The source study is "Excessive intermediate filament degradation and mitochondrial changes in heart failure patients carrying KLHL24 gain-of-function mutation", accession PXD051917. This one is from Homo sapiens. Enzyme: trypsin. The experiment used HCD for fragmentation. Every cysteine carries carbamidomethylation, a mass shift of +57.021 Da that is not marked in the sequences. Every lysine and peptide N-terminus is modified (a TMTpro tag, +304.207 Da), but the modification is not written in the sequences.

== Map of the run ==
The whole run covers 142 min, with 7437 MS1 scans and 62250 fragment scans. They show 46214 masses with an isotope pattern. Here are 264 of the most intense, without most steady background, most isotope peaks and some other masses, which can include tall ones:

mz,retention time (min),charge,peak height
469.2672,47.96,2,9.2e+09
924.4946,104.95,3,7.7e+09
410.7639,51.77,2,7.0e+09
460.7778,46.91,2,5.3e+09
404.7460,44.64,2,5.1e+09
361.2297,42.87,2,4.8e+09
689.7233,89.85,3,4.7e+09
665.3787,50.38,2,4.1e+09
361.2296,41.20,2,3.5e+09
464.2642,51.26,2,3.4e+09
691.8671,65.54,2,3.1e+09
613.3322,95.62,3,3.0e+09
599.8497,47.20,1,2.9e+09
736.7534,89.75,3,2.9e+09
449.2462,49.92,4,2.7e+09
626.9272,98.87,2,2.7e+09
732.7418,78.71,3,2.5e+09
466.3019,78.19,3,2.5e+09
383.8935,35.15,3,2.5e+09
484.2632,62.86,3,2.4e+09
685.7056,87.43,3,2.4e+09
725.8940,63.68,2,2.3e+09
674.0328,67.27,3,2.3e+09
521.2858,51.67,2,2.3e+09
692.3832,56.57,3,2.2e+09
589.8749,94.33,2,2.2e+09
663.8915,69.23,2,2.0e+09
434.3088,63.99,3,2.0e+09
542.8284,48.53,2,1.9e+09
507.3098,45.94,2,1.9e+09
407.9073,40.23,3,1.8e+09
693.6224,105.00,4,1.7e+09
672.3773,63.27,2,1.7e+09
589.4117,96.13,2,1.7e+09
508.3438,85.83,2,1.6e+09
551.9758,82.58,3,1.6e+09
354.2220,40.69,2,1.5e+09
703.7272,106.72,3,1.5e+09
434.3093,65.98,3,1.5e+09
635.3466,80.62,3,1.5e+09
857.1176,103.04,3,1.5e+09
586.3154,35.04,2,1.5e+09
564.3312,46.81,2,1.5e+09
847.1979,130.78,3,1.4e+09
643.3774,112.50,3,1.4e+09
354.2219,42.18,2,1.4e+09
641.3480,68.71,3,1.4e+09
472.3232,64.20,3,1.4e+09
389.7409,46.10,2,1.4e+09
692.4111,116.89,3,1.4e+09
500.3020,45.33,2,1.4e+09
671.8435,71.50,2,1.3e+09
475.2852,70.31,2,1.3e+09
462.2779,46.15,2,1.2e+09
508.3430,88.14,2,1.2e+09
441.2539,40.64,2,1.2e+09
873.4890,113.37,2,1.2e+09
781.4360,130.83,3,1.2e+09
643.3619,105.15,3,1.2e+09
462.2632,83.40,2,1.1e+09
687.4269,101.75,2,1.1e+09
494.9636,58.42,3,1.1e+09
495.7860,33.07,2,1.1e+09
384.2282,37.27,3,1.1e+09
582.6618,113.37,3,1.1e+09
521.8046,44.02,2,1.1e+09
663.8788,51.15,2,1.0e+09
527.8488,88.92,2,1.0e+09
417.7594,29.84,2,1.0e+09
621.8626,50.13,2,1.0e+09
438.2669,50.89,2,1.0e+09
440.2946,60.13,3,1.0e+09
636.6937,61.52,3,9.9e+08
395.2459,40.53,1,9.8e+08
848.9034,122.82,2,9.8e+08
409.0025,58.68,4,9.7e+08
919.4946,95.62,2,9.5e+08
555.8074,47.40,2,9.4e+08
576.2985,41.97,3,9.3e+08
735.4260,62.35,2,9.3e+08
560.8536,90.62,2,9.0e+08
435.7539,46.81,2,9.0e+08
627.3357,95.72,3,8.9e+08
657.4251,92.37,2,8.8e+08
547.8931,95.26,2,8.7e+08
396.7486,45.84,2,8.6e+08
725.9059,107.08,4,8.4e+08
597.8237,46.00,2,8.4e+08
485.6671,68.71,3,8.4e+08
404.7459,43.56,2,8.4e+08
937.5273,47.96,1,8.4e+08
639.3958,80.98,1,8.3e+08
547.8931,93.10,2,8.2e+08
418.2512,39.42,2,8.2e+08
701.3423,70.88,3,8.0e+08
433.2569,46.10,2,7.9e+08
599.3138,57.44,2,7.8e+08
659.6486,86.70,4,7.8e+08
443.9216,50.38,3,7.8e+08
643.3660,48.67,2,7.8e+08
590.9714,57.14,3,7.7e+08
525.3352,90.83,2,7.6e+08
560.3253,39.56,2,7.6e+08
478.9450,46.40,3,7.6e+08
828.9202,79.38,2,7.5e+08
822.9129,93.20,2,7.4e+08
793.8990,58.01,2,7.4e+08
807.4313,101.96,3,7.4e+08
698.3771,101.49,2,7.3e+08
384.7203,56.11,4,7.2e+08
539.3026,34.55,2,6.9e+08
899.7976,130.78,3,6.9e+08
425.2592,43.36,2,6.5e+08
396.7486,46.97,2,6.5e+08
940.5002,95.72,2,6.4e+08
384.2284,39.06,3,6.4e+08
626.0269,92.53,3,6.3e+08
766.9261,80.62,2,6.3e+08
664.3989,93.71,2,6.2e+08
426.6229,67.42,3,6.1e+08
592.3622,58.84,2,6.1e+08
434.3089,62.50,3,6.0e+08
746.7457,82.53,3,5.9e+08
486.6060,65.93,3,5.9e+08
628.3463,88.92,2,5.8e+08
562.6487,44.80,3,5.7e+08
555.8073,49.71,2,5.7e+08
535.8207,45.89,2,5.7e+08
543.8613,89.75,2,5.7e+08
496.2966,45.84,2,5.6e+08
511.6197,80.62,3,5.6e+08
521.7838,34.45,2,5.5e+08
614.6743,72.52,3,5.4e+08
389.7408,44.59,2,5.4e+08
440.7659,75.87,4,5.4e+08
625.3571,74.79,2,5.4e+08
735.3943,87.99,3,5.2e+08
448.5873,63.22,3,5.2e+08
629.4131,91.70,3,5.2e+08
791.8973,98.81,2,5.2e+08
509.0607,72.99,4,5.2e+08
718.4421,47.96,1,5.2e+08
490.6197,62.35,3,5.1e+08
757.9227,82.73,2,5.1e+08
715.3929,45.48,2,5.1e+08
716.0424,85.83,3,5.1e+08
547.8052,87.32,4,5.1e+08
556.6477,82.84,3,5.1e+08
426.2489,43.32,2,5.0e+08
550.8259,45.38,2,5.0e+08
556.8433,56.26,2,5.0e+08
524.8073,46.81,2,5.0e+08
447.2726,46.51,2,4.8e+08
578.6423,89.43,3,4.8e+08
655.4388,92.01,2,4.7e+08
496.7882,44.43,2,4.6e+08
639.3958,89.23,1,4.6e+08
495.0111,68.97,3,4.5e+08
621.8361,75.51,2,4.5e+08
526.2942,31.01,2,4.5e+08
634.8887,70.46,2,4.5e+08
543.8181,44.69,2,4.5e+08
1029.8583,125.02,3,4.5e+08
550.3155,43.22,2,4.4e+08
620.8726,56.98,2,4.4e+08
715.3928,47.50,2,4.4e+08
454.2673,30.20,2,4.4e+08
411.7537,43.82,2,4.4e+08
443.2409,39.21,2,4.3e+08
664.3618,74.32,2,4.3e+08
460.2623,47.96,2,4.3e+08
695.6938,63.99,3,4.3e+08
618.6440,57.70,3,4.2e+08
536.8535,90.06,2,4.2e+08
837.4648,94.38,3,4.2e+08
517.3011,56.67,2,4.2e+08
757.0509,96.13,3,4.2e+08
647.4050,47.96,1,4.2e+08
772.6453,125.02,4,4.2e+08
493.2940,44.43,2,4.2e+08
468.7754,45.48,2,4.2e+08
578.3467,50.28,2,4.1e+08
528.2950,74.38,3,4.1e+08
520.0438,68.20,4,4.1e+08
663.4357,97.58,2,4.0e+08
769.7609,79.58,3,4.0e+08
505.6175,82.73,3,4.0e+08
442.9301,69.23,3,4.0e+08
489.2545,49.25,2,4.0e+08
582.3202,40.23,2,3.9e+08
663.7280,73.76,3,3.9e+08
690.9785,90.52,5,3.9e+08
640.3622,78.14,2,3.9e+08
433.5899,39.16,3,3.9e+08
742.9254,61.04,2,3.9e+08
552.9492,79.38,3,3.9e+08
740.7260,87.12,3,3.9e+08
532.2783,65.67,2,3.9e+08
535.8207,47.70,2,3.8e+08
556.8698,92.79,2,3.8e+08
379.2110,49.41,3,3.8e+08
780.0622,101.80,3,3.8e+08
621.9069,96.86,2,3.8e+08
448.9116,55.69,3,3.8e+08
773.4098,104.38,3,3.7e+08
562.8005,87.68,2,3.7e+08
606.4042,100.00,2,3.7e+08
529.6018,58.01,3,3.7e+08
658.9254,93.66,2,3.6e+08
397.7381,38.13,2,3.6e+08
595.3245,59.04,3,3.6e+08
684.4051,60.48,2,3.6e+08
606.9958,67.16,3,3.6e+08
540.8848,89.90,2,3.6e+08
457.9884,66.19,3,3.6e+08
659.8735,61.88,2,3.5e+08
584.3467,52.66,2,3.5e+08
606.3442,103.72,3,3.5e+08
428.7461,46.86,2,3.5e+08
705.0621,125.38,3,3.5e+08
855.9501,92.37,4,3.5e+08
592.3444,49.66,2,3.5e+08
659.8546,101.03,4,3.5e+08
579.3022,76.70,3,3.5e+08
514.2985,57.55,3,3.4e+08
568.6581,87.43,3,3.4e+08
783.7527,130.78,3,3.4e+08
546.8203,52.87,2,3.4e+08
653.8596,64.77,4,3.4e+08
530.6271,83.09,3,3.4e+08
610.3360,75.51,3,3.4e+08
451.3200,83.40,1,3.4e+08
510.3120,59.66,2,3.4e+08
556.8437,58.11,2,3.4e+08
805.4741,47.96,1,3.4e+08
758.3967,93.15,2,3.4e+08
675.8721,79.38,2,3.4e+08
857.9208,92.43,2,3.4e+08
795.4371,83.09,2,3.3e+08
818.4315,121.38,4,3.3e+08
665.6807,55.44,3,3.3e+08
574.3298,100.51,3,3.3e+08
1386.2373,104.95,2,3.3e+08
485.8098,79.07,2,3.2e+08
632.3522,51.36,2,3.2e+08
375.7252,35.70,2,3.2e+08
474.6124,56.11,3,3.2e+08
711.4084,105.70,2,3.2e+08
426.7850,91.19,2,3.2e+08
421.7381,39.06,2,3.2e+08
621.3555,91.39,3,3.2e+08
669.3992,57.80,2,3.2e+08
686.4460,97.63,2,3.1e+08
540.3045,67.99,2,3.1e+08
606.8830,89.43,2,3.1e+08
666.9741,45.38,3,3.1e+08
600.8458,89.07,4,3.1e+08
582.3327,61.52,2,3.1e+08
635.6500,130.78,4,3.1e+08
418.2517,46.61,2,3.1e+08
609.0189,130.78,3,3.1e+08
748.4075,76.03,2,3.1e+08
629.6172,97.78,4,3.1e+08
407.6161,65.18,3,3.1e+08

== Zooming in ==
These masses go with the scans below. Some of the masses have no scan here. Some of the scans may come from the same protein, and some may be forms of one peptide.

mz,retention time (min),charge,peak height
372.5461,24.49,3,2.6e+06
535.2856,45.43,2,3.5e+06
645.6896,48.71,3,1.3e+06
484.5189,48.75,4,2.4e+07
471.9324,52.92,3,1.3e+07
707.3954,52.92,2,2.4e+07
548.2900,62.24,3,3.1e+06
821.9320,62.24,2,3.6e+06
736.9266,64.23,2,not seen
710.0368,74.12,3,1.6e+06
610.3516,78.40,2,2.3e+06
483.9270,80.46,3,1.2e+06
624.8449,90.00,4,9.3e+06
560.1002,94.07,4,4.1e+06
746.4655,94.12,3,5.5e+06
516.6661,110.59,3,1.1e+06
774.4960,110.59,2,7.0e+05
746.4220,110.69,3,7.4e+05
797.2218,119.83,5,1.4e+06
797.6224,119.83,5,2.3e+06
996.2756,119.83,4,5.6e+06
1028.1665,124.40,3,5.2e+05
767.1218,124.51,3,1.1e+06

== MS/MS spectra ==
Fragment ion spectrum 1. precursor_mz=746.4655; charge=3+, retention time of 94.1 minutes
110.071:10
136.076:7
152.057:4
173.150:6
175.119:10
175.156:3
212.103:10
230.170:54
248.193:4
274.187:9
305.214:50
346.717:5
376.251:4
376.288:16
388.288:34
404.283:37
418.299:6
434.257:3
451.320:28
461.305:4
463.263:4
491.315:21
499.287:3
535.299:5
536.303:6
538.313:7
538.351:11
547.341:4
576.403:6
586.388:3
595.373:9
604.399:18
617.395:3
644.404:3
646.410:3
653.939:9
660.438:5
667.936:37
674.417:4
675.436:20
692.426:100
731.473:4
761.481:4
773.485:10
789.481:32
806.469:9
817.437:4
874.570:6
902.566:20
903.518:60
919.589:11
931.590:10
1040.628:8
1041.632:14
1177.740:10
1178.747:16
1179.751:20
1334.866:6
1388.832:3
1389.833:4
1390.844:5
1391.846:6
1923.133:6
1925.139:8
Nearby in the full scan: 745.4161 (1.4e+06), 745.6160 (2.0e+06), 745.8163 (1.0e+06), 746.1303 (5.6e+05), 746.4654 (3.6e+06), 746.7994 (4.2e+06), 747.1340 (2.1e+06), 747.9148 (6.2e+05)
Explained peaks:
- int PN, 212.10
- tag ion, 305.21
- y4^2, 346.72
- a1, 376.29
- b1, 404.28
- y1, 451.32
- b2, 491.32
- y2, 538.35
- a3, 576.40
- b3-18, 586.39
- y3, 595.37
- b3, 604.40
- int KPN, 644.40
- int NLK, 660.44
- b7^2, 667.94
- y4-18, 674.42
- b4, 675.44
- y4, 692.43
- int ANLK, 731.47
- a5, 761.48
- b9^2, 773.49
- b5, 789.48
- y5, 806.47
- a6, 874.57
- b6, 902.57
- y6, 903.52
- b7, 1334.87
Peptide: VSLANLKPNPGSK, probability 99%
From: Large ribosomal subunit protein uL15m (MRPL15, Q9P015)

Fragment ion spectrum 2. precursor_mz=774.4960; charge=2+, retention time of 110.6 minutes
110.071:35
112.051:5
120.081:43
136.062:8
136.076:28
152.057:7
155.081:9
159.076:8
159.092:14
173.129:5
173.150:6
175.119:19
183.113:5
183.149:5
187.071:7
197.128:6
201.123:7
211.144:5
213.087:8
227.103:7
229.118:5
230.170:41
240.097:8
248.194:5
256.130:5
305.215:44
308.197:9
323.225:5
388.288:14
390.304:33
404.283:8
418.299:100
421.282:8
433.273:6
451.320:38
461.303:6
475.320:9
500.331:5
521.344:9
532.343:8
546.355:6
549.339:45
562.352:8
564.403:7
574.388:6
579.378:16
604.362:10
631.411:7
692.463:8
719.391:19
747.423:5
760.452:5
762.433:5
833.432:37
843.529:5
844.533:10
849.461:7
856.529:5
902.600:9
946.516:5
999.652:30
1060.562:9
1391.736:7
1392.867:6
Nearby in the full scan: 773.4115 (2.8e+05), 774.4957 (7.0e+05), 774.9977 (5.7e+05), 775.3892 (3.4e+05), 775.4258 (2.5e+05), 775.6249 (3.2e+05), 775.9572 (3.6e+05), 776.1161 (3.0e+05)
Explained peaks:
- tag ion, 305.22
- int PPL, 308.20
- a1, 390.30
- b1, 418.30
- int PPLI, 421.28
- y1, 451.32
- y6^2, 500.33
- a2, 521.34
- b2, 549.34
- y2-17, 562.35
- y2, 579.38
- y3, 692.46
- b5, 856.53
- y5, 902.60
- y6, 999.65
Peptide: LMPPLIQK, probability 99%
From: Transportin-1 (TNPO1, Q92973) (or a close relative)

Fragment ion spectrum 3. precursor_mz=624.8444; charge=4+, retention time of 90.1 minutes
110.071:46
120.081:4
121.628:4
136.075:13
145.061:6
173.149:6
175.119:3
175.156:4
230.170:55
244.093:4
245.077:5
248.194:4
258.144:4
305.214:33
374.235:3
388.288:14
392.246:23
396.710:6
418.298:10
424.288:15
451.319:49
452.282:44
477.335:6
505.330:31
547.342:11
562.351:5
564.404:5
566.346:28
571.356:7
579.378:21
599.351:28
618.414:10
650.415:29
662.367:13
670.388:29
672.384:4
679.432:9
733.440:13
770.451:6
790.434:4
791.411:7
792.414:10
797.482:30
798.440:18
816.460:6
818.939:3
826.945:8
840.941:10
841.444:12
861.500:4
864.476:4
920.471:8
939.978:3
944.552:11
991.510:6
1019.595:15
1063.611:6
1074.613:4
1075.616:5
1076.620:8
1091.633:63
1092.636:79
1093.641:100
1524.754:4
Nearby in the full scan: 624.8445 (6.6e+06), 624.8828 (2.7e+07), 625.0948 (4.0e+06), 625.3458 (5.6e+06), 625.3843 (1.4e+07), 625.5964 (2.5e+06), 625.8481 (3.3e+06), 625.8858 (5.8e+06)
Explained peaks:
- imm. H, 110.07
- imm. Y, 136.08
- tag ion, 305.21
- b1, 392.25
- y1, 451.32
- a2, 477.34
- b2, 505.33
- y2, 566.35
- b3, 618.41
- y8^2, 672.38
- y3, 679.43
- b4, 733.44
- b11^2, 840.94
- b11^2 iso1, 841.44
- b5, 861.50
- y12^2, 939.98
Peptide: SIIDQYELREEHLDK, probability 99%
From: Beta-taxilin (TXLNB, Q8N3L3)

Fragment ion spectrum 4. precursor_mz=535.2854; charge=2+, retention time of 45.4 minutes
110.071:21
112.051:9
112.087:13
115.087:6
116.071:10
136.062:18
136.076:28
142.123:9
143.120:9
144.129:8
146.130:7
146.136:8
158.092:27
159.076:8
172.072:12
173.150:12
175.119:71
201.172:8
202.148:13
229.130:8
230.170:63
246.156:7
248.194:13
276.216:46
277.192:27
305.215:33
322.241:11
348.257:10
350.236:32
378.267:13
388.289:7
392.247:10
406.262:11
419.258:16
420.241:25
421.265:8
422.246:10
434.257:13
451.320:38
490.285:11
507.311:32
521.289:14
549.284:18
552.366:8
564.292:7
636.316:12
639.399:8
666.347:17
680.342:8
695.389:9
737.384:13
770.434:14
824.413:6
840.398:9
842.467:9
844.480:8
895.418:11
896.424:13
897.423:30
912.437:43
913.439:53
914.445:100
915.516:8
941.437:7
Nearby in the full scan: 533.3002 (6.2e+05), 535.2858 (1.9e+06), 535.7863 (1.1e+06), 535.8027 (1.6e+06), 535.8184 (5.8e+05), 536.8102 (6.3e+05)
Explained peaks:
- imm. R-17, 112.09
- y1-17, 158.09
- y1, 175.12
- y2-17, 229.13
- y2, 246.16
- tag ion, 305.22
- a1, 378.27
- b1, 406.26
- a2, 507.31
- b3, 666.35
- b4, 737.38
- b5, 824.41
Peptide: TEMASAR, probability 95%
From: Ribosome biogenesis protein BOP1 (BOP1, Q14137)

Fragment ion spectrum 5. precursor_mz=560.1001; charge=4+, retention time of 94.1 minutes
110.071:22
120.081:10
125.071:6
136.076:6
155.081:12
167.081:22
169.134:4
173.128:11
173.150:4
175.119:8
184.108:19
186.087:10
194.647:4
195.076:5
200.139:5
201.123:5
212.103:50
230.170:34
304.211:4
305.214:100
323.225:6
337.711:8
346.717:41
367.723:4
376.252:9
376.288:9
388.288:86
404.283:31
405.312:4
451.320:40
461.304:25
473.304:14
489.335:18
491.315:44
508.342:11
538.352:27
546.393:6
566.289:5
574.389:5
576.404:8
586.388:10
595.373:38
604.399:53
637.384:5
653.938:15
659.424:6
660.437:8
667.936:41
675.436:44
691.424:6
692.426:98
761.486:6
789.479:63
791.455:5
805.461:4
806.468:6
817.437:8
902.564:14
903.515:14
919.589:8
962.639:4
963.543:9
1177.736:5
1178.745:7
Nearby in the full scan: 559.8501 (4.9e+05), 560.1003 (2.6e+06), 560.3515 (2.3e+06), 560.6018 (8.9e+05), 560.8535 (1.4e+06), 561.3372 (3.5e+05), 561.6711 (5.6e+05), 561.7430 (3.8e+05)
Same neutral mass as scan 1, at another charge and at about the same time. Shared peaks include that scan's b7^2, y1, y2, y3, y4, y4^2, y5 and y6.
Explained peaks:
- int PG, 155.08
- int SL-28, 173.13
- int PN-28, 184.11
- int AN, 186.09
- int SL, 201.12
- int PN, 212.10
- tag ion, 305.21
- y4-18^2, 337.71
- y4^2, 346.72
- a1, 376.29
- b1, 404.28
- y1, 451.32
- b2-18, 473.30
- b2, 491.32
- y2, 538.35
- int LK, 546.39
- a3, 576.40
- b3-18, 586.39
- y3, 595.37
- b3, 604.40
- b7-17^2, 659.42
- int NLK, 660.44
- b7^2, 667.94
- b4, 675.44
- y4, 692.43
- a5, 761.49
- b5, 789.48
- y5, 806.47
- b6, 902.56
- y6, 903.52
Peptide: VSLANLKPNPGSK, probability 99%
From: Large ribosomal subunit protein uL15m (MRPL15, Q9P015)

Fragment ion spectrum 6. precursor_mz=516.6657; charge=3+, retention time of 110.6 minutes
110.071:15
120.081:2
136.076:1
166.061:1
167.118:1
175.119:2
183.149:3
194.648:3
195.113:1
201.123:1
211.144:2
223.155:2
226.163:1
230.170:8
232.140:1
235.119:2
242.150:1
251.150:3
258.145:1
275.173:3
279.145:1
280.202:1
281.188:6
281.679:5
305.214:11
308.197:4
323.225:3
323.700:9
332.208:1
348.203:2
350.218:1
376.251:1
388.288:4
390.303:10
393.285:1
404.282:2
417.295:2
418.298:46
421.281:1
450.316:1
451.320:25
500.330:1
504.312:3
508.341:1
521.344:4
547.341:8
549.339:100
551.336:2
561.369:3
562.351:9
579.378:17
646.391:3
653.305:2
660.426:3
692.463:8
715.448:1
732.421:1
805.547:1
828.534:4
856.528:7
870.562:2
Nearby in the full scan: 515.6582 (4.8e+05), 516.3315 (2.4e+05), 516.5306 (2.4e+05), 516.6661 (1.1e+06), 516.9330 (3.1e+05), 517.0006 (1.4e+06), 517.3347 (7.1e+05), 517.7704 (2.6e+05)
The same neutral mass as scan 2, at another charge and at about the same time. Recurring here: scan 2's b1, b2, b5, y1, y2, y3 and y6^2.
Explained peaks:
- int PP-28, 167.12
- int PL-28, 183.15
- int PP, 195.11
- int PL, 211.14
- y1^2, 226.16
- int IQ, 242.15
- y2-17^2, 281.68
- tag ion, 305.21
- int PPL, 308.20
- a1, 390.30
- b1, 418.30
- int PPLI, 421.28
- y1, 451.32
- y6^2, 500.33
- a2, 521.34
- b2, 549.34
- y2-18, 561.37
- y2-17, 562.35
- y2, 579.38
- b3, 646.39
- y3, 692.46
- y4, 805.55
- a5, 828.53
- b5, 856.53
Peptide: LMPPLIQK, probability 99%
From: Transportin-1 (TNPO1, Q92973) (or a close relative)

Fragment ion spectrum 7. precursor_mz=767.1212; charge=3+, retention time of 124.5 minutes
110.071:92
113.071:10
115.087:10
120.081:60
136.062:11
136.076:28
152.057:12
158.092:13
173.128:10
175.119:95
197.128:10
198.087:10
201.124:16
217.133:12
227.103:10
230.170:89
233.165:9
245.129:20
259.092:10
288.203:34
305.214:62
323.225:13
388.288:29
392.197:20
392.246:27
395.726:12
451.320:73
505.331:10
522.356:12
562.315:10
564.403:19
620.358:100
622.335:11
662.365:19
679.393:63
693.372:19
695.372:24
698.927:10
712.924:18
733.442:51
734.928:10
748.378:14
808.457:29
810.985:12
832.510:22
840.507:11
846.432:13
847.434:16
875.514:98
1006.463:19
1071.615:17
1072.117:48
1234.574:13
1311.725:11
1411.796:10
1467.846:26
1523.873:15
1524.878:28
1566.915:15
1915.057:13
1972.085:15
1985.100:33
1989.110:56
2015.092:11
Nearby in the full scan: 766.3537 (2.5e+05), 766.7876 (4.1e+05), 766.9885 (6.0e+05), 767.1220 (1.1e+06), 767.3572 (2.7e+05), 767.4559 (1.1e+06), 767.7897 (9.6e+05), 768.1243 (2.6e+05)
Explained peaks:
- imm. F, 120.08
- y1-17, 158.09
- y1, 175.12
- y2, 288.20
- tag ion, 305.21
- int PFF, 392.20
- b1, 392.25
- b2, 505.33
- b3, 620.36
- y5-17, 662.37
- y5, 679.39
- b7^2, 712.92
- b4, 733.44
- b9^2, 810.99
- b5, 832.51
- y11^2, 840.51
- y7, 875.51
- y9, 1467.85
- y10, 1566.92
Peptide: SLDIVCKPVPFFLR, probability 99%
From: Large ribosomal subunit protein uL15m (MRPL15, Q9P015)

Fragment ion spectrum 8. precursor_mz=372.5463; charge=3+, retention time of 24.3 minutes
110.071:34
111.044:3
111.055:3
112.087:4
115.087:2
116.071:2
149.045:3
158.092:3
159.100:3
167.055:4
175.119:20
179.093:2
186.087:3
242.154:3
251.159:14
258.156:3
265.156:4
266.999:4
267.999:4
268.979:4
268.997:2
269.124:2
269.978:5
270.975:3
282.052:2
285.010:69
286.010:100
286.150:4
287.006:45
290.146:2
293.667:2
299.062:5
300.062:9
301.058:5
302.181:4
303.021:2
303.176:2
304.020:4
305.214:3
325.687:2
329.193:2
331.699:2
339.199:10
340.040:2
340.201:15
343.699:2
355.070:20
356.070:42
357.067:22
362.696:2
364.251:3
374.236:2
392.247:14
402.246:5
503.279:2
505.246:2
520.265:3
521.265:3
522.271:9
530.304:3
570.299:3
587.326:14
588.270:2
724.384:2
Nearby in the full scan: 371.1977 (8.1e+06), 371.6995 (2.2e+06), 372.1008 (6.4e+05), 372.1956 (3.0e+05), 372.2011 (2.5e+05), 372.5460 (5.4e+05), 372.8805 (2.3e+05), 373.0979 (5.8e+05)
Explained peaks:
- imm. H, 110.07
- imm. R-17, 112.09
- y1-17, 158.09
- y1, 175.12
- b2^2, 265.16
- y2-17, 286.15
- b3^2, 293.67
- y2, 303.18
- tag ion, 305.21
- y6^2, 362.70
- a1, 364.25
- b1, 392.25
- y3, 402.25
- y4, 530.30
- y5-17, 570.30
- y5, 587.33
- y6, 724.38
Peptide: SHGQVQR, probability 99%
From: Ribosome biogenesis protein BOP1 (BOP1, Q14137)

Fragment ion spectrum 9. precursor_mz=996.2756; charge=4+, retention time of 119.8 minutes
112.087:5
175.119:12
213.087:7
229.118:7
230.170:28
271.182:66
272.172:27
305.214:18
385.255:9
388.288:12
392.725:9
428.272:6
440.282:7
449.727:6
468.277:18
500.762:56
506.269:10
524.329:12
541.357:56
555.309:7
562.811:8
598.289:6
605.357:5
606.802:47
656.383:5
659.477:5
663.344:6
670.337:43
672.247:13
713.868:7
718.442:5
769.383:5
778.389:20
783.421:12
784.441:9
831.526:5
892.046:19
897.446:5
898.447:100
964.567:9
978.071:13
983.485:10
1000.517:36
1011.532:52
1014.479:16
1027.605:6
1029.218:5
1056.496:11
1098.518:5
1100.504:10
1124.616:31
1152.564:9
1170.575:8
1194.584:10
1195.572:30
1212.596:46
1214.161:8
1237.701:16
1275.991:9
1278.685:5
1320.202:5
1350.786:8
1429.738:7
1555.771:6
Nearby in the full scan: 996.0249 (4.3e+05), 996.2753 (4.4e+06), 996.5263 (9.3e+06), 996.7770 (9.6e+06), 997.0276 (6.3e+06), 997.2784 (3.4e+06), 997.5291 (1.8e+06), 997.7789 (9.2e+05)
Explained peaks:
- imm. R-17, 112.09
- y1, 175.12
- int PD, 213.09
- int DI, 229.12
- y4^2, 271.18
- y2, 272.17
- tag ion, 305.21
- y6^2, 392.73
- y3, 428.27
- a1, 440.28
- b1, 468.28
- y8^2, 500.76
- y4-17, 524.33
- y4, 541.36
- b2, 555.31
- y10-17^2, 598.29
- int KGD, 605.36
- y10^2, 606.80
- y5, 656.38
- int LLK, 659.48
- y11^2, 663.34
- b3, 670.34
- int PDSEQD, 672.25
- y12^2, 713.87
- int LKGD, 718.44
- y13-18^2, 769.38
- y13^2, 778.39
- b4, 783.42
- y6, 784.44
- b10^2, 892.05
- b5, 898.45
- b12^2, 978.07
- y8-17, 983.49
- y8, 1000.52
- b6, 1011.53
- y17^2, 1014.48
- b13^2, 1027.61
- y9-17, 1098.52
- y19^2, 1100.50
- b7, 1124.62
- y10-18, 1194.58
- y10-17, 1195.57
- y10, 1212.60
- b16^2, 1214.16
- b8, 1237.70
- b17^2, 1278.69
- b18-18^2, 1320.20
- b9, 1350.79
- y22^2, 1429.74
- y13, 1555.77
Peptide: YSDIDIILLKGDVEEDETIPDSEQDIRPR, probability 99%
From: Transportin-1 (TNPO1, Q92973)

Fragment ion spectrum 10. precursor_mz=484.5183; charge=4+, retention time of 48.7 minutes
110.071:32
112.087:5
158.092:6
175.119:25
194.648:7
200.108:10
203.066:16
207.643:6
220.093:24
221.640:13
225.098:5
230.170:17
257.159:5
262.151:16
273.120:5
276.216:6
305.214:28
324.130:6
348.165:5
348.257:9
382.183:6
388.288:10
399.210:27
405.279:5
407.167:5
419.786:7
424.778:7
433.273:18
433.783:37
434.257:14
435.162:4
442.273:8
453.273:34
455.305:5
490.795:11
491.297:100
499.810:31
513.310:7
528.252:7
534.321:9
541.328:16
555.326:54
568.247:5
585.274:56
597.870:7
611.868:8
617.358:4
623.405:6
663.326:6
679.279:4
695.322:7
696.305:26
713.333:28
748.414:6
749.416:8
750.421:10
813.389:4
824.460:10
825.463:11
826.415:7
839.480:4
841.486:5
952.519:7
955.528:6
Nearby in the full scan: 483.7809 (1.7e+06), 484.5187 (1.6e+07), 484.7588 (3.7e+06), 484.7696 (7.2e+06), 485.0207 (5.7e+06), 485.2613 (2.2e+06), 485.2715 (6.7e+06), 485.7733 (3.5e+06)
Explained peaks:
- imm. H, 110.07
- imm. R-17, 112.09
- y1-17, 158.09
- y1, 175.12
- y3^2, 200.11
- int HS, 225.10
- y2, 262.15
- tag ion, 305.21
- int GEH, 324.13
- y6-18^2, 348.17
- y3-17, 382.18
- y3, 399.21
- b2-18^2, 424.78
- b2^2, 433.78
- b1, 434.26
- b3^2, 491.30
- y4, 528.25
- b4^2, 555.33
- y5-17, 568.25
- y5, 585.27
- b5^2, 611.87
- y6-18, 695.32
- y6-17, 696.31
- y6, 713.33
- y7, 826.42
Peptide: EKDQLQGEHSR, probability 99%
From: Beta-taxilin (TXLNB, Q8N3L3)

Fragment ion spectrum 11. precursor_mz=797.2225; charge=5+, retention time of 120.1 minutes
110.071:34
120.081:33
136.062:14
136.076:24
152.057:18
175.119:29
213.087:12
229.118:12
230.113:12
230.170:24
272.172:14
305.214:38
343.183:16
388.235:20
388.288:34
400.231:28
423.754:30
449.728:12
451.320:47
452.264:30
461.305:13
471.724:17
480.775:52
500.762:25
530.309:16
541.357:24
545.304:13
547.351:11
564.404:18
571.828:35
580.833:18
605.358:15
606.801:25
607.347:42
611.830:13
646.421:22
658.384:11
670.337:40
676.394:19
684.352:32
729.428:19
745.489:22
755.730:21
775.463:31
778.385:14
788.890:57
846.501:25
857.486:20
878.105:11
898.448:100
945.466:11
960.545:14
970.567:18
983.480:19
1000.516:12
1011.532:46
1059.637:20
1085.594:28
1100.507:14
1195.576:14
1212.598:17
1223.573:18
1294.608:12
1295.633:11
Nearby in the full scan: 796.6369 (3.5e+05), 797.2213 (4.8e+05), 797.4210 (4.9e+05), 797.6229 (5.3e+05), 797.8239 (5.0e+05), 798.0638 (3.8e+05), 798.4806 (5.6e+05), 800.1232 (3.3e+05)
The same neutral mass as scan 9, in a different charge state and at about the same time. The peaks in common include that scan's y2, y4, y8, y8^2, y10, y10^2, y13^2 and y19^2.
Explained peaks:
- imm. Y, 136.08
- y1, 175.12
- y2, 272.17
- tag ion, 305.21
- y8^2, 500.76
- y4, 541.36
- int KGD, 605.36
- y10^2, 606.80
- b3, 670.34
- y13^2, 778.39
- y20^3, 878.11
- b5, 898.45
- y8, 1000.52
- b6, 1011.53
- y19^2, 1100.51
- y10-17, 1195.58
- y10, 1212.60
Peptide: YSDIDIILLKGDVEEDETIPDSEQDIRPR, probability 90%
From: Transportin-1 (TNPO1, Q92973)

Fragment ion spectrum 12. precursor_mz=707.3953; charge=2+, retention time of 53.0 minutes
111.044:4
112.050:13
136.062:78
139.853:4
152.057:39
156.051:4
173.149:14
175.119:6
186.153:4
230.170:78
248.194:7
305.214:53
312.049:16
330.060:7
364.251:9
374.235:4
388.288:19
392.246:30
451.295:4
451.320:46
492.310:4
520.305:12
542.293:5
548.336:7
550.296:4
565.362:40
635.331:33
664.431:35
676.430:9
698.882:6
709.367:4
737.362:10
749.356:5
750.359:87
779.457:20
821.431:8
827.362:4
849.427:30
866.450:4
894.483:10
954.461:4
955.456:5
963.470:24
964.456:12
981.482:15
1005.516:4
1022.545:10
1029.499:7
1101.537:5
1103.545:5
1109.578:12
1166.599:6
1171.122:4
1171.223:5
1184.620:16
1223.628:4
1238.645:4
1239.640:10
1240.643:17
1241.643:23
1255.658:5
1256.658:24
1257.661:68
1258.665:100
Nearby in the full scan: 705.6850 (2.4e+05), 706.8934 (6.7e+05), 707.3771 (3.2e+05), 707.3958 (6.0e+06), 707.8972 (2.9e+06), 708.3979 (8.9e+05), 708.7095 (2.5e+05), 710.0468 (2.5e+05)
Explained peaks:
- tag ion, 305.21
- a1, 364.25
- b1, 392.25
- y1, 451.32
- a2, 492.31
- b2, 520.31
- y2-17, 548.34
- y2, 565.36
- b3, 635.33
- y3, 664.43
- p-17^2, 698.88
- b4, 750.36
- y4, 779.46
- a5, 821.43
- b5, 849.43
- y5, 894.48
- b6, 963.47
- y6-17, 1005.52
- y6, 1022.55
Peptide: SQDDVNK, probability 99%
From: Collagen alpha-1(XIV) chain (COL14A1, Q05707)

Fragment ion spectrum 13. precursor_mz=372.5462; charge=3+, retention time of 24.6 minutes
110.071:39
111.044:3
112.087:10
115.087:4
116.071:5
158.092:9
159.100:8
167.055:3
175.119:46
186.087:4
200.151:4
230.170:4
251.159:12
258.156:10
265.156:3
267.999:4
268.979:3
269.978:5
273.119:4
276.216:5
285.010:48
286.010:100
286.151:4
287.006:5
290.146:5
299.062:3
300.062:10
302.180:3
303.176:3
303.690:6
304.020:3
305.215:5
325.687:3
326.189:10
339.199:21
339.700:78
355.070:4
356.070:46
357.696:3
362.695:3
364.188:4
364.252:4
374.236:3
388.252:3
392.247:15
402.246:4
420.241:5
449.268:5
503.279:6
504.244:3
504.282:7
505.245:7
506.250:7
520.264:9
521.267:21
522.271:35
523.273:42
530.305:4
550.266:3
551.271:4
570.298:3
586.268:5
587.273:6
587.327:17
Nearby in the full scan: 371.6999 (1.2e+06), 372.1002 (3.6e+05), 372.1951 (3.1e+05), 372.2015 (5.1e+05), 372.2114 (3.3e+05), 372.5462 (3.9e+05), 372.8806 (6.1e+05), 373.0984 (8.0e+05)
The same precursor as scan 8 and at about the same time. Recurring here: scan 8's b1, b2^2, y1, y2, y3, y4, y5 and y6^2.
Explained peaks:
- imm. H, 110.07
- imm. R-17, 112.09
- y1-17, 158.09
- y1, 175.12
- b2^2, 265.16
- y2-17, 286.15
- y2, 303.18
- tag ion, 305.22
- b4^2, 357.70
- y6^2, 362.70
- a1, 364.25
- b1, 392.25
- y3, 402.25
- y4, 530.31
- y5-17, 570.30
- y5, 587.33
Peptide: SHGQVQR, probability 99%
From: Ribosome biogenesis protein BOP1 (BOP1, Q14137)

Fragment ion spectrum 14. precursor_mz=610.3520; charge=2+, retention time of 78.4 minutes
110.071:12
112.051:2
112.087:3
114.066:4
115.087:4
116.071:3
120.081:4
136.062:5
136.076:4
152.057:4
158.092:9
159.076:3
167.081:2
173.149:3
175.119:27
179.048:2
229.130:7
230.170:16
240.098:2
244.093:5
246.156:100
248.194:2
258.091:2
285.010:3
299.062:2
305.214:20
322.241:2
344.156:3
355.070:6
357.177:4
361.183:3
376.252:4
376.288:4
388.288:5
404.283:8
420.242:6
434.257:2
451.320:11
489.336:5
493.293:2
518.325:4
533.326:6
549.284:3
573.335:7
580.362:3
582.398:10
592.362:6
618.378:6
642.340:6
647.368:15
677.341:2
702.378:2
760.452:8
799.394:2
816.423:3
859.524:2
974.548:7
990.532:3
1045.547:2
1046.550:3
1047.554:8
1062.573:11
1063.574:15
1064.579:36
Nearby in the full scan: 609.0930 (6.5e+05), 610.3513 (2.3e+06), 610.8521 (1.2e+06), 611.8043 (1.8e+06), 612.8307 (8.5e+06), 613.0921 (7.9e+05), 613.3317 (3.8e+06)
Explained peaks:
- imm. R-17, 112.09
- y1-17, 158.09
- y1, 175.12
- y2-17, 229.13
- int NE, 244.09
- y2, 246.16
- tag ion, 305.21
- y3-17, 344.16
- int NEL, 357.18
- y3, 361.18
- a1, 376.29
- b1, 404.28
- b2, 518.33
- y5, 573.34
- b3, 647.37
- y6, 702.38
- b4, 760.45
- y7-17, 799.39
- y7, 816.42
- b5, 859.52
- b6, 974.55
Peptide: VNELVDAR, probability 99%
From: E3 ubiquitin-protein ligase UHRF2 (UHRF2, Q96PU4)

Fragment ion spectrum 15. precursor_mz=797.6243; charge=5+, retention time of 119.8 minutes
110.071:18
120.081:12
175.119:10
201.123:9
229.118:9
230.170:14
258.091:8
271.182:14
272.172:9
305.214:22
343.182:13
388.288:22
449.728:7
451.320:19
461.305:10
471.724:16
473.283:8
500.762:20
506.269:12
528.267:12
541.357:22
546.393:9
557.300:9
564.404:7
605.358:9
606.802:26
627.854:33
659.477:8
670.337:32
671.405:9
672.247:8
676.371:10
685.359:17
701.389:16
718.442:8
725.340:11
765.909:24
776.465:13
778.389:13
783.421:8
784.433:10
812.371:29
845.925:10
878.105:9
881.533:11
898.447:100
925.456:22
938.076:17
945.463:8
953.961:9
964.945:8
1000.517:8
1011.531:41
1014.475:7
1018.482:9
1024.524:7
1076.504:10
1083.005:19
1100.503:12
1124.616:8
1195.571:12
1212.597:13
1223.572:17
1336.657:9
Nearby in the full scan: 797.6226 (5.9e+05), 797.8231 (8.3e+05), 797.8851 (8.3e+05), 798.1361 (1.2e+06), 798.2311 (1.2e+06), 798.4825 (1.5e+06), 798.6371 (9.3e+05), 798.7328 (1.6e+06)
Explained peaks:
- y1, 175.12
- y4^2, 271.18
- y2, 272.17
- tag ion, 305.21
- y8^2, 500.76
- y4, 541.36
- int KGD, 605.36
- y10^2, 606.80
- int LLK, 659.48
- b3, 670.34
- int PDSEQD, 672.25
- int LKGD, 718.44
- y13^2, 778.39
- b4, 783.42
- y20^3, 878.11
- b5, 898.45
- y16^2, 964.95
- y8, 1000.52
- b6, 1011.53
- y17^2, 1014.48
- y19^2, 1100.50
- b7, 1124.62
- y10-17, 1195.57
- y10, 1212.60
Peptide: YSDIDIILLKGDVEEDETIPDSEQDIRPR as its M+2 isotope, probability 99%
From: Transportin-1 (TNPO1, Q92973)

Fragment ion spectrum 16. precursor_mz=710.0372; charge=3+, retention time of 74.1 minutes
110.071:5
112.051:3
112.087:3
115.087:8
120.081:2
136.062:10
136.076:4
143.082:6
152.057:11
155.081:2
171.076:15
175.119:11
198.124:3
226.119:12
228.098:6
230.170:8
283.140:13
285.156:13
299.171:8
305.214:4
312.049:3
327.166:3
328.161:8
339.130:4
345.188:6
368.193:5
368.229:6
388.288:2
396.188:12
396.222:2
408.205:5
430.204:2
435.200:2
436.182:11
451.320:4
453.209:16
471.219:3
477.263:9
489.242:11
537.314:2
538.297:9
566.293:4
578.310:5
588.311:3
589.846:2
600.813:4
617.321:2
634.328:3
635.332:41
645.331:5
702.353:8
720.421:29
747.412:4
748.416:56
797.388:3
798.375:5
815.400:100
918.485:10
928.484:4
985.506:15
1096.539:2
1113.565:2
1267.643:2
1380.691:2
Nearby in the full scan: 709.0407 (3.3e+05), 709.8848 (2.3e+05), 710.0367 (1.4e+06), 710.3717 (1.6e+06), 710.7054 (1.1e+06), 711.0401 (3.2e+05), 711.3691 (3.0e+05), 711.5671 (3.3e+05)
Explained peaks:
- imm. R-17, 112.09
- int P[+15.9949]G-28, 143.08
- int GP, 155.08
- int P[+15.9949]G, 171.08
- y1, 175.12
- int PQ-28, 198.12
- int PQ, 226.12
- int P[+15.9949]GG, 228.10
- int GPQ, 283.14
- int QGI, 299.17
- tag ion, 305.21
- int P[+15.9949]GGV, 327.17
- y3-17, 328.16
- y3, 345.19
- int P[+15.9949]GPQ, 396.19
- int PQGI, 396.22
- y9^2, 408.21
- int P[+15.9949]GPQG, 453.21
- int P[+15.9949]GGVGS, 471.22
- b2, 477.26
- y5, 489.24
- int P[+15.9949]GPQGI, 566.29
- b3, 578.31
- y6, 588.31
- b4-18, 617.32
- y14^2, 634.33
- b4, 635.33
- y7, 645.33
- y8, 702.35
- a5, 720.42
- b5, 748.42
- y9-18, 797.39
- y9-17, 798.38
- y9, 815.40
- b7, 918.49
- y10, 928.48
- y11, 985.51
- y12-17, 1096.54
- y12, 1113.57
- y14, 1267.64
- y15, 1380.69
Peptide: GDTGLP[+15.9949]GPQGIP[+15.9949]GGVGSP[+15.9949]GR, probability 75%
From: Collagen alpha-1(XIV) chain (COL14A1, Q05707), if the peptide is right

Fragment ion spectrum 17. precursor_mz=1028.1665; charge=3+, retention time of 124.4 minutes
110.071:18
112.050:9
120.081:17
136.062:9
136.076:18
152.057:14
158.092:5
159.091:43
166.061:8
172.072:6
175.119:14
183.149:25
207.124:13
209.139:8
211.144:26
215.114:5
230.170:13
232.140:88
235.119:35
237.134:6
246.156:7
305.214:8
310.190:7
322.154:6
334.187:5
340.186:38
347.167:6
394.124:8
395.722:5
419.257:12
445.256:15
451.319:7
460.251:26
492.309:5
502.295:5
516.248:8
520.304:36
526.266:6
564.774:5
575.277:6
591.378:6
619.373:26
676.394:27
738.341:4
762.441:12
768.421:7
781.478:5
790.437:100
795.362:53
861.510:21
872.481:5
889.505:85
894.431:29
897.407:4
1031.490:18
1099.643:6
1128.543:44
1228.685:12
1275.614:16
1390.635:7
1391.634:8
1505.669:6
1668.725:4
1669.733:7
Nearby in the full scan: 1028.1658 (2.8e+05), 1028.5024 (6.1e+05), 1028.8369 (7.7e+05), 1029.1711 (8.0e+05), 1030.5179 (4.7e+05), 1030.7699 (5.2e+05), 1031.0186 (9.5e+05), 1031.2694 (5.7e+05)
Explained peaks:
- imm. H, 110.07
- imm. F, 120.08
- imm. Y, 136.08
- y1-17, 158.09
- imm. W, 159.09
- int GN, 172.07
- y1, 175.12
- int PL-28, 183.15
- int PH-28, 207.12
- int HV-28, 209.14
- int PL, 211.14
- y2-17, 215.11
- y2, 232.14
- int PH, 235.12
- int HV, 237.13
- tag ion, 305.21
- int PHV, 334.19
- int PLE, 340.19
- y3, 347.17
- int YDD, 394.12
- b1, 419.26
- y4, 460.25
- a2, 492.31
- b2-18, 502.30
- y9^2, 516.25
- b2, 520.30
- int PLEW, 526.27
- y10^2, 564.77
- y5, 575.28
- a3, 591.38
- b3, 619.37
- b4, 676.39
- y6, 738.34
- a5, 762.44
- b5, 790.44
- y7, 795.36
- a6, 861.51
- b6-17, 872.48
- b6, 889.51
- y8, 894.43
- y9, 1031.49
- b8, 1099.64
- y10, 1128.54
- b9, 1228.69
- y11, 1275.61
- y12, 1390.64
- y12 iso1, 1391.63
- y13, 1505.67
- y14, 1668.73
- y14 iso1, 1669.73
Peptide: NTVGNVPLEWYDDFPHVGYDLDGR, probability 99%
From: Ribosome biogenesis protein BOP1 (BOP1, Q14137)

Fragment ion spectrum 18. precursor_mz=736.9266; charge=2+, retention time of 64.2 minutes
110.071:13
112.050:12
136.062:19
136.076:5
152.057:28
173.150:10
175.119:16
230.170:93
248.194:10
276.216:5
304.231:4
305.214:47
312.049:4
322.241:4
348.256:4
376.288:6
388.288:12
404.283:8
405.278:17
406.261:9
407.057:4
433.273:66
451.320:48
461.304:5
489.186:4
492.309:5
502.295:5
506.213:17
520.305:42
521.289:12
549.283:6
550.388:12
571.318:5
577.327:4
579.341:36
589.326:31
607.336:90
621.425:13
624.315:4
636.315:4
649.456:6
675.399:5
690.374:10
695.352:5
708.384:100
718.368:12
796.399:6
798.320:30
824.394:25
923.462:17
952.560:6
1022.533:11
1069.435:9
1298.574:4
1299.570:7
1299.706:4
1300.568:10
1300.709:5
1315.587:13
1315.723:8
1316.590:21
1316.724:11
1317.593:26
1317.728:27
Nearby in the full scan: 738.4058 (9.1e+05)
Explained peaks:
- tag ion, 305.21
- b1, 406.26
- y5^2, 433.27
- y1, 451.32
- b2, 521.29
- y2, 550.39
- y3, 649.46
- b4, 695.35
- a5, 796.40
- b5, 824.39
- b6, 923.46
- y6, 952.56
- b7, 1022.53
Peptide: TDSSEVVK, probability 99%
From: E3 ubiquitin-protein ligase UHRF2 (UHRF2, Q96PU4)
Probable second peptide in the scan: VGVDYEGGGCR, charge 2, m/z 736.86; its peaks: y1 175.12, b2 461.30, y5 506.21, b4 675.40, y7 798.32, y10 1069.44

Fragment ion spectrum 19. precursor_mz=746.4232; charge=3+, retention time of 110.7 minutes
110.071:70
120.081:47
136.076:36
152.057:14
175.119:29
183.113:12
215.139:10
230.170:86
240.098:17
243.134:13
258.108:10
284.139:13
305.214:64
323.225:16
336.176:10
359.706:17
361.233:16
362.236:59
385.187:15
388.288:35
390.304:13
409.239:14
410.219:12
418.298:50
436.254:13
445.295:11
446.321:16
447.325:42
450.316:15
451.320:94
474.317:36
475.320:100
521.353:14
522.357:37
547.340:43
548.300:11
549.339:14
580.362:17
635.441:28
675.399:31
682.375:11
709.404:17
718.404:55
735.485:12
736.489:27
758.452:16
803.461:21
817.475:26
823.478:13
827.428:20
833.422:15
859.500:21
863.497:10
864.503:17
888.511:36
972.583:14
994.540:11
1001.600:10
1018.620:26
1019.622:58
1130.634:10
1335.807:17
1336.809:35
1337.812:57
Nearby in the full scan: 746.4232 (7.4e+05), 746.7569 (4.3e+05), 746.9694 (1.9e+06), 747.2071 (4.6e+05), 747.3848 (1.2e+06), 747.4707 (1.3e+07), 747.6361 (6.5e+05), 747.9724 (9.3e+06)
Explained peaks:
- tag ion, 305.21
- y1, 451.32
- b2, 548.30
- y2, 580.36
- y3, 709.40
- b4, 718.40
- b5, 817.48
- b6, 888.51
- y6, 994.54
- b7, 1001.60
- b8, 1130.63
Peptide: ENLGVALEIDGLEEK, probability 99%
From: Coiled-coil domain-containing protein 167 (CCDC167, Q9P0B6)

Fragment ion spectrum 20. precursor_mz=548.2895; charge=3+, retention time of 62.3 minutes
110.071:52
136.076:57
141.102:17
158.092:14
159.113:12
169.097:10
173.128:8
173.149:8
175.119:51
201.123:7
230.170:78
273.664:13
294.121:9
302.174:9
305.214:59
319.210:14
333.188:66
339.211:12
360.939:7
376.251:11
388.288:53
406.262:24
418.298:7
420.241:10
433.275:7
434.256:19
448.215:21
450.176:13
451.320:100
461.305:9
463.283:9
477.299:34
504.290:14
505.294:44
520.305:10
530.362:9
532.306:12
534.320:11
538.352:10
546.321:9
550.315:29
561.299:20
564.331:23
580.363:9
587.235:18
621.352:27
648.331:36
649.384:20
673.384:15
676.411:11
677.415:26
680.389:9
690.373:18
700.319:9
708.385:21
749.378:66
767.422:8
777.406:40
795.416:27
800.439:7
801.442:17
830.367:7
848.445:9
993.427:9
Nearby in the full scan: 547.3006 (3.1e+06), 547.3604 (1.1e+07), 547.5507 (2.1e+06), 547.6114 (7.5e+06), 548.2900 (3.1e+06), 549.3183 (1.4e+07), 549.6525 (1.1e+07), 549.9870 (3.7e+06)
Explained peaks:
- y1-17, 158.09
- y1, 175.12
- tag ion, 305.21
- y3, 333.19
- b1, 406.26
- y4, 448.22
- b2, 477.30
- b3-18, 546.32
- y5, 561.30
- b3, 564.33
- b4, 621.35
- y6, 648.33
- a5, 680.39
- b5-18, 690.37
- b5, 708.39
- y7, 749.38
- a6, 767.42
- b6-18, 777.41
- b6, 795.42
- y8, 848.45
Peptide: TASGSSVTSLDGTR, probability 99%
From: Protein NDRG1 (NDRG1, Q92597)
Probable second peptide in the scan: ASSVYEIHCDR, charge 3, m/z 547.61; its peaks: y3 450.18, b2 463.28, b3 550.32, y4 587.24, b4 649.38, y5 700.32

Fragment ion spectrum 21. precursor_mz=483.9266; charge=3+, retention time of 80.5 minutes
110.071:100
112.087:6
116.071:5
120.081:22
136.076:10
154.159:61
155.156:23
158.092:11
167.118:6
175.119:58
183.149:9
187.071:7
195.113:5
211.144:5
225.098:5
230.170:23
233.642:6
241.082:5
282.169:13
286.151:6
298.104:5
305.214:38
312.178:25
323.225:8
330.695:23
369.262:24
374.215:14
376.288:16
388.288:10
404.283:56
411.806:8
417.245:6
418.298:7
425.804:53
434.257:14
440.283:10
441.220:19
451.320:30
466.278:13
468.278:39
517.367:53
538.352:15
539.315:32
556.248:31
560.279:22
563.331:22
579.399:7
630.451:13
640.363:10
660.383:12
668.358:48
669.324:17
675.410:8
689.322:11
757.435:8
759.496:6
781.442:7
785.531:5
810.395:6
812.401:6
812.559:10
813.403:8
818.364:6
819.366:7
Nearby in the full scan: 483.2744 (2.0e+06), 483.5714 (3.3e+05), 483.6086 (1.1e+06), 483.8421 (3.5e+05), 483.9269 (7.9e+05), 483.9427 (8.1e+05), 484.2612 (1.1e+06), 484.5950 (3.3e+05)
Explained peaks:
- imm. H, 110.07
- imm. R-17, 112.09
- imm. Y, 136.08
- y1-17, 158.09
- y1, 175.12
- tag ion, 305.21
- y2, 312.18
- a1, 440.28
- y3, 441.22
- b1, 468.28
- b2, 539.32
- y4, 556.25
- a3, 640.36
- b3, 668.36
- b4, 781.44
Peptide: YAELLDEHR, probability 99%
From: Beta-taxilin (TXLNB, Q8N3L3)
Probable second peptide in the scan: VLLEEGEAQR, charge 3, m/z 483.27; its peaks: y3 374.22, b2 517.37, y5 560.28, b3 630.45, y6 689.32, b4 759.50, y7 818.36

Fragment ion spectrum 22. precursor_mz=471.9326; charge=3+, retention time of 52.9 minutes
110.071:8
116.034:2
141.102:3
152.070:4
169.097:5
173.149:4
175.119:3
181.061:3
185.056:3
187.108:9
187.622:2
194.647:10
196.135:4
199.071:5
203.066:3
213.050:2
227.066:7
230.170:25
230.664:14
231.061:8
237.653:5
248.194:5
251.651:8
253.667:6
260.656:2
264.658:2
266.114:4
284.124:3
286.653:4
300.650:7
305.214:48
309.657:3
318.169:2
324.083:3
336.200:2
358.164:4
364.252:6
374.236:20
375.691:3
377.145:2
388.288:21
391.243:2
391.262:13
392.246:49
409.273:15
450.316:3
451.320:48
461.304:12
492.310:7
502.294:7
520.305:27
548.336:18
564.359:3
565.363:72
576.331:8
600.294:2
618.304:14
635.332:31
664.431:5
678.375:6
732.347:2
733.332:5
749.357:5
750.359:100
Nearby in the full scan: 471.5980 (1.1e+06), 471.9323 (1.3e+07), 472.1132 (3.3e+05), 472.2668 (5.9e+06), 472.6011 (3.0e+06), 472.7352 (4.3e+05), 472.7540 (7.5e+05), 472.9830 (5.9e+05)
Same neutral mass as scan 12, at another charge and at about the same time. Shared peaks include scan 12's b1, b2, b3, b4, y1, y2 and y3.
Explained peaks:
- int DD-28, 203.07
- int DD, 231.06
- tag ion, 305.21
- a1, 364.25
- b1, 392.25
- y1, 451.32
- a2, 492.31
- b2-18, 502.29
- b2, 520.31
- y2-17, 548.34
- y2, 565.36
- b3-17, 618.30
- b3, 635.33
- y3, 664.43
- b4-18, 732.35
- b4-17, 733.33
- b4, 750.36
Peptide: SQDDVNK, probability 99%
From: Collagen alpha-1(XIV) chain (COL14A1, Q05707)

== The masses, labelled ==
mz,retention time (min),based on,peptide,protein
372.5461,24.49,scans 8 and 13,SHGQVQR,BOP1
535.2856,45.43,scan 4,TEMASAR,BOP1
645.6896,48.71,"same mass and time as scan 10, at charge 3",EKDQLQGEHSR,TXLNB
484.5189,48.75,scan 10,EKDQLQGEHSR,TXLNB
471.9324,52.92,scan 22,SQDDVNK,COL14A1
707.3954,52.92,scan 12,SQDDVNK,COL14A1
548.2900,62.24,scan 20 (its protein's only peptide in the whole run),TASGSSVTSLDGTR,NDRG1 (rests on one peptide)
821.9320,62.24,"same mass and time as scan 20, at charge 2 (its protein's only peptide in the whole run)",TASGSSVTSLDGTR,NDRG1 (rests on one peptide)
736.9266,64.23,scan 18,TDSSEVVK,UHRF2
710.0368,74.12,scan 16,GDTGLP[+15.9949]GPQGIP[+15.9949]GGVGSP[+15.9949]GR (uncertain),"COL14A1, if the peptide is right"
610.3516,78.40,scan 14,VNELVDAR,UHRF2
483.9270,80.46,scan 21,YAELLDEHR,TXLNB
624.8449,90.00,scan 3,SIIDQYELREEHLDK,TXLNB
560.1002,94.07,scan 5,VSLANLKPNPGSK,MRPL15
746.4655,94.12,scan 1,VSLANLKPNPGSK,MRPL15
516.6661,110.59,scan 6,LMPPLIQK,TNPO1 (or a close relative)
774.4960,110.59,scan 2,LMPPLIQK,TNPO1 (or a close relative)
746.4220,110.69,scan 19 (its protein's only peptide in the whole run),ENLGVALEIDGLEEK,CCDC167 (rests on one peptide)
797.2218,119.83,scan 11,YSDIDIILLKGDVEEDETIPDSEQDIRPR,TNPO1
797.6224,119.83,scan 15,YSDIDIILLKGDVEEDETIPDSEQDIRPR as its M+2 isotope,TNPO1
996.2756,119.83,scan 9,YSDIDIILLKGDVEEDETIPDSEQDIRPR,TNPO1
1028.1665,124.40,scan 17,NTVGNVPLEWYDDFPHVGYDLDGR,BOP1
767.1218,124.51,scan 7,SLDIVCKPVPFFLR,MRPL15

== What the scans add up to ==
- Scans 1, 5 and 7: 2 peptides of Large ribosomal subunit protein uL15m (MRPL15, Q9P015). These scans cover residues 22-34 and 183-196 of its 296 residues.
- Scans 2, 6, 9, 11 and 15: 2 peptides of Transportin-1 (TNPO1, Q92973). These scans cover residues 318-346 and 573-580 of its 898 residues. 1 of the peptides could also come from a close relative.
- Scans 3, 10 and 21: 3 peptides of Beta-taxilin (TXLNB, Q8N3L3). These scans cover residues 169-177, 196-206 and 284-298 of its 684 residues.
- Scans 4, 8, 13 and 17: 3 peptides of Ribosome biogenesis protein BOP1 (BOP1, Q14137). These scans cover residues 111-117, 134-157 and 578-584 of its 746 residues.
- Scans 14 and 18: 2 peptides of E3 ubiquitin-protein ligase UHRF2 (UHRF2, Q96PU4). These scans cover residues 129-136 and 394-401 of its 802 residues.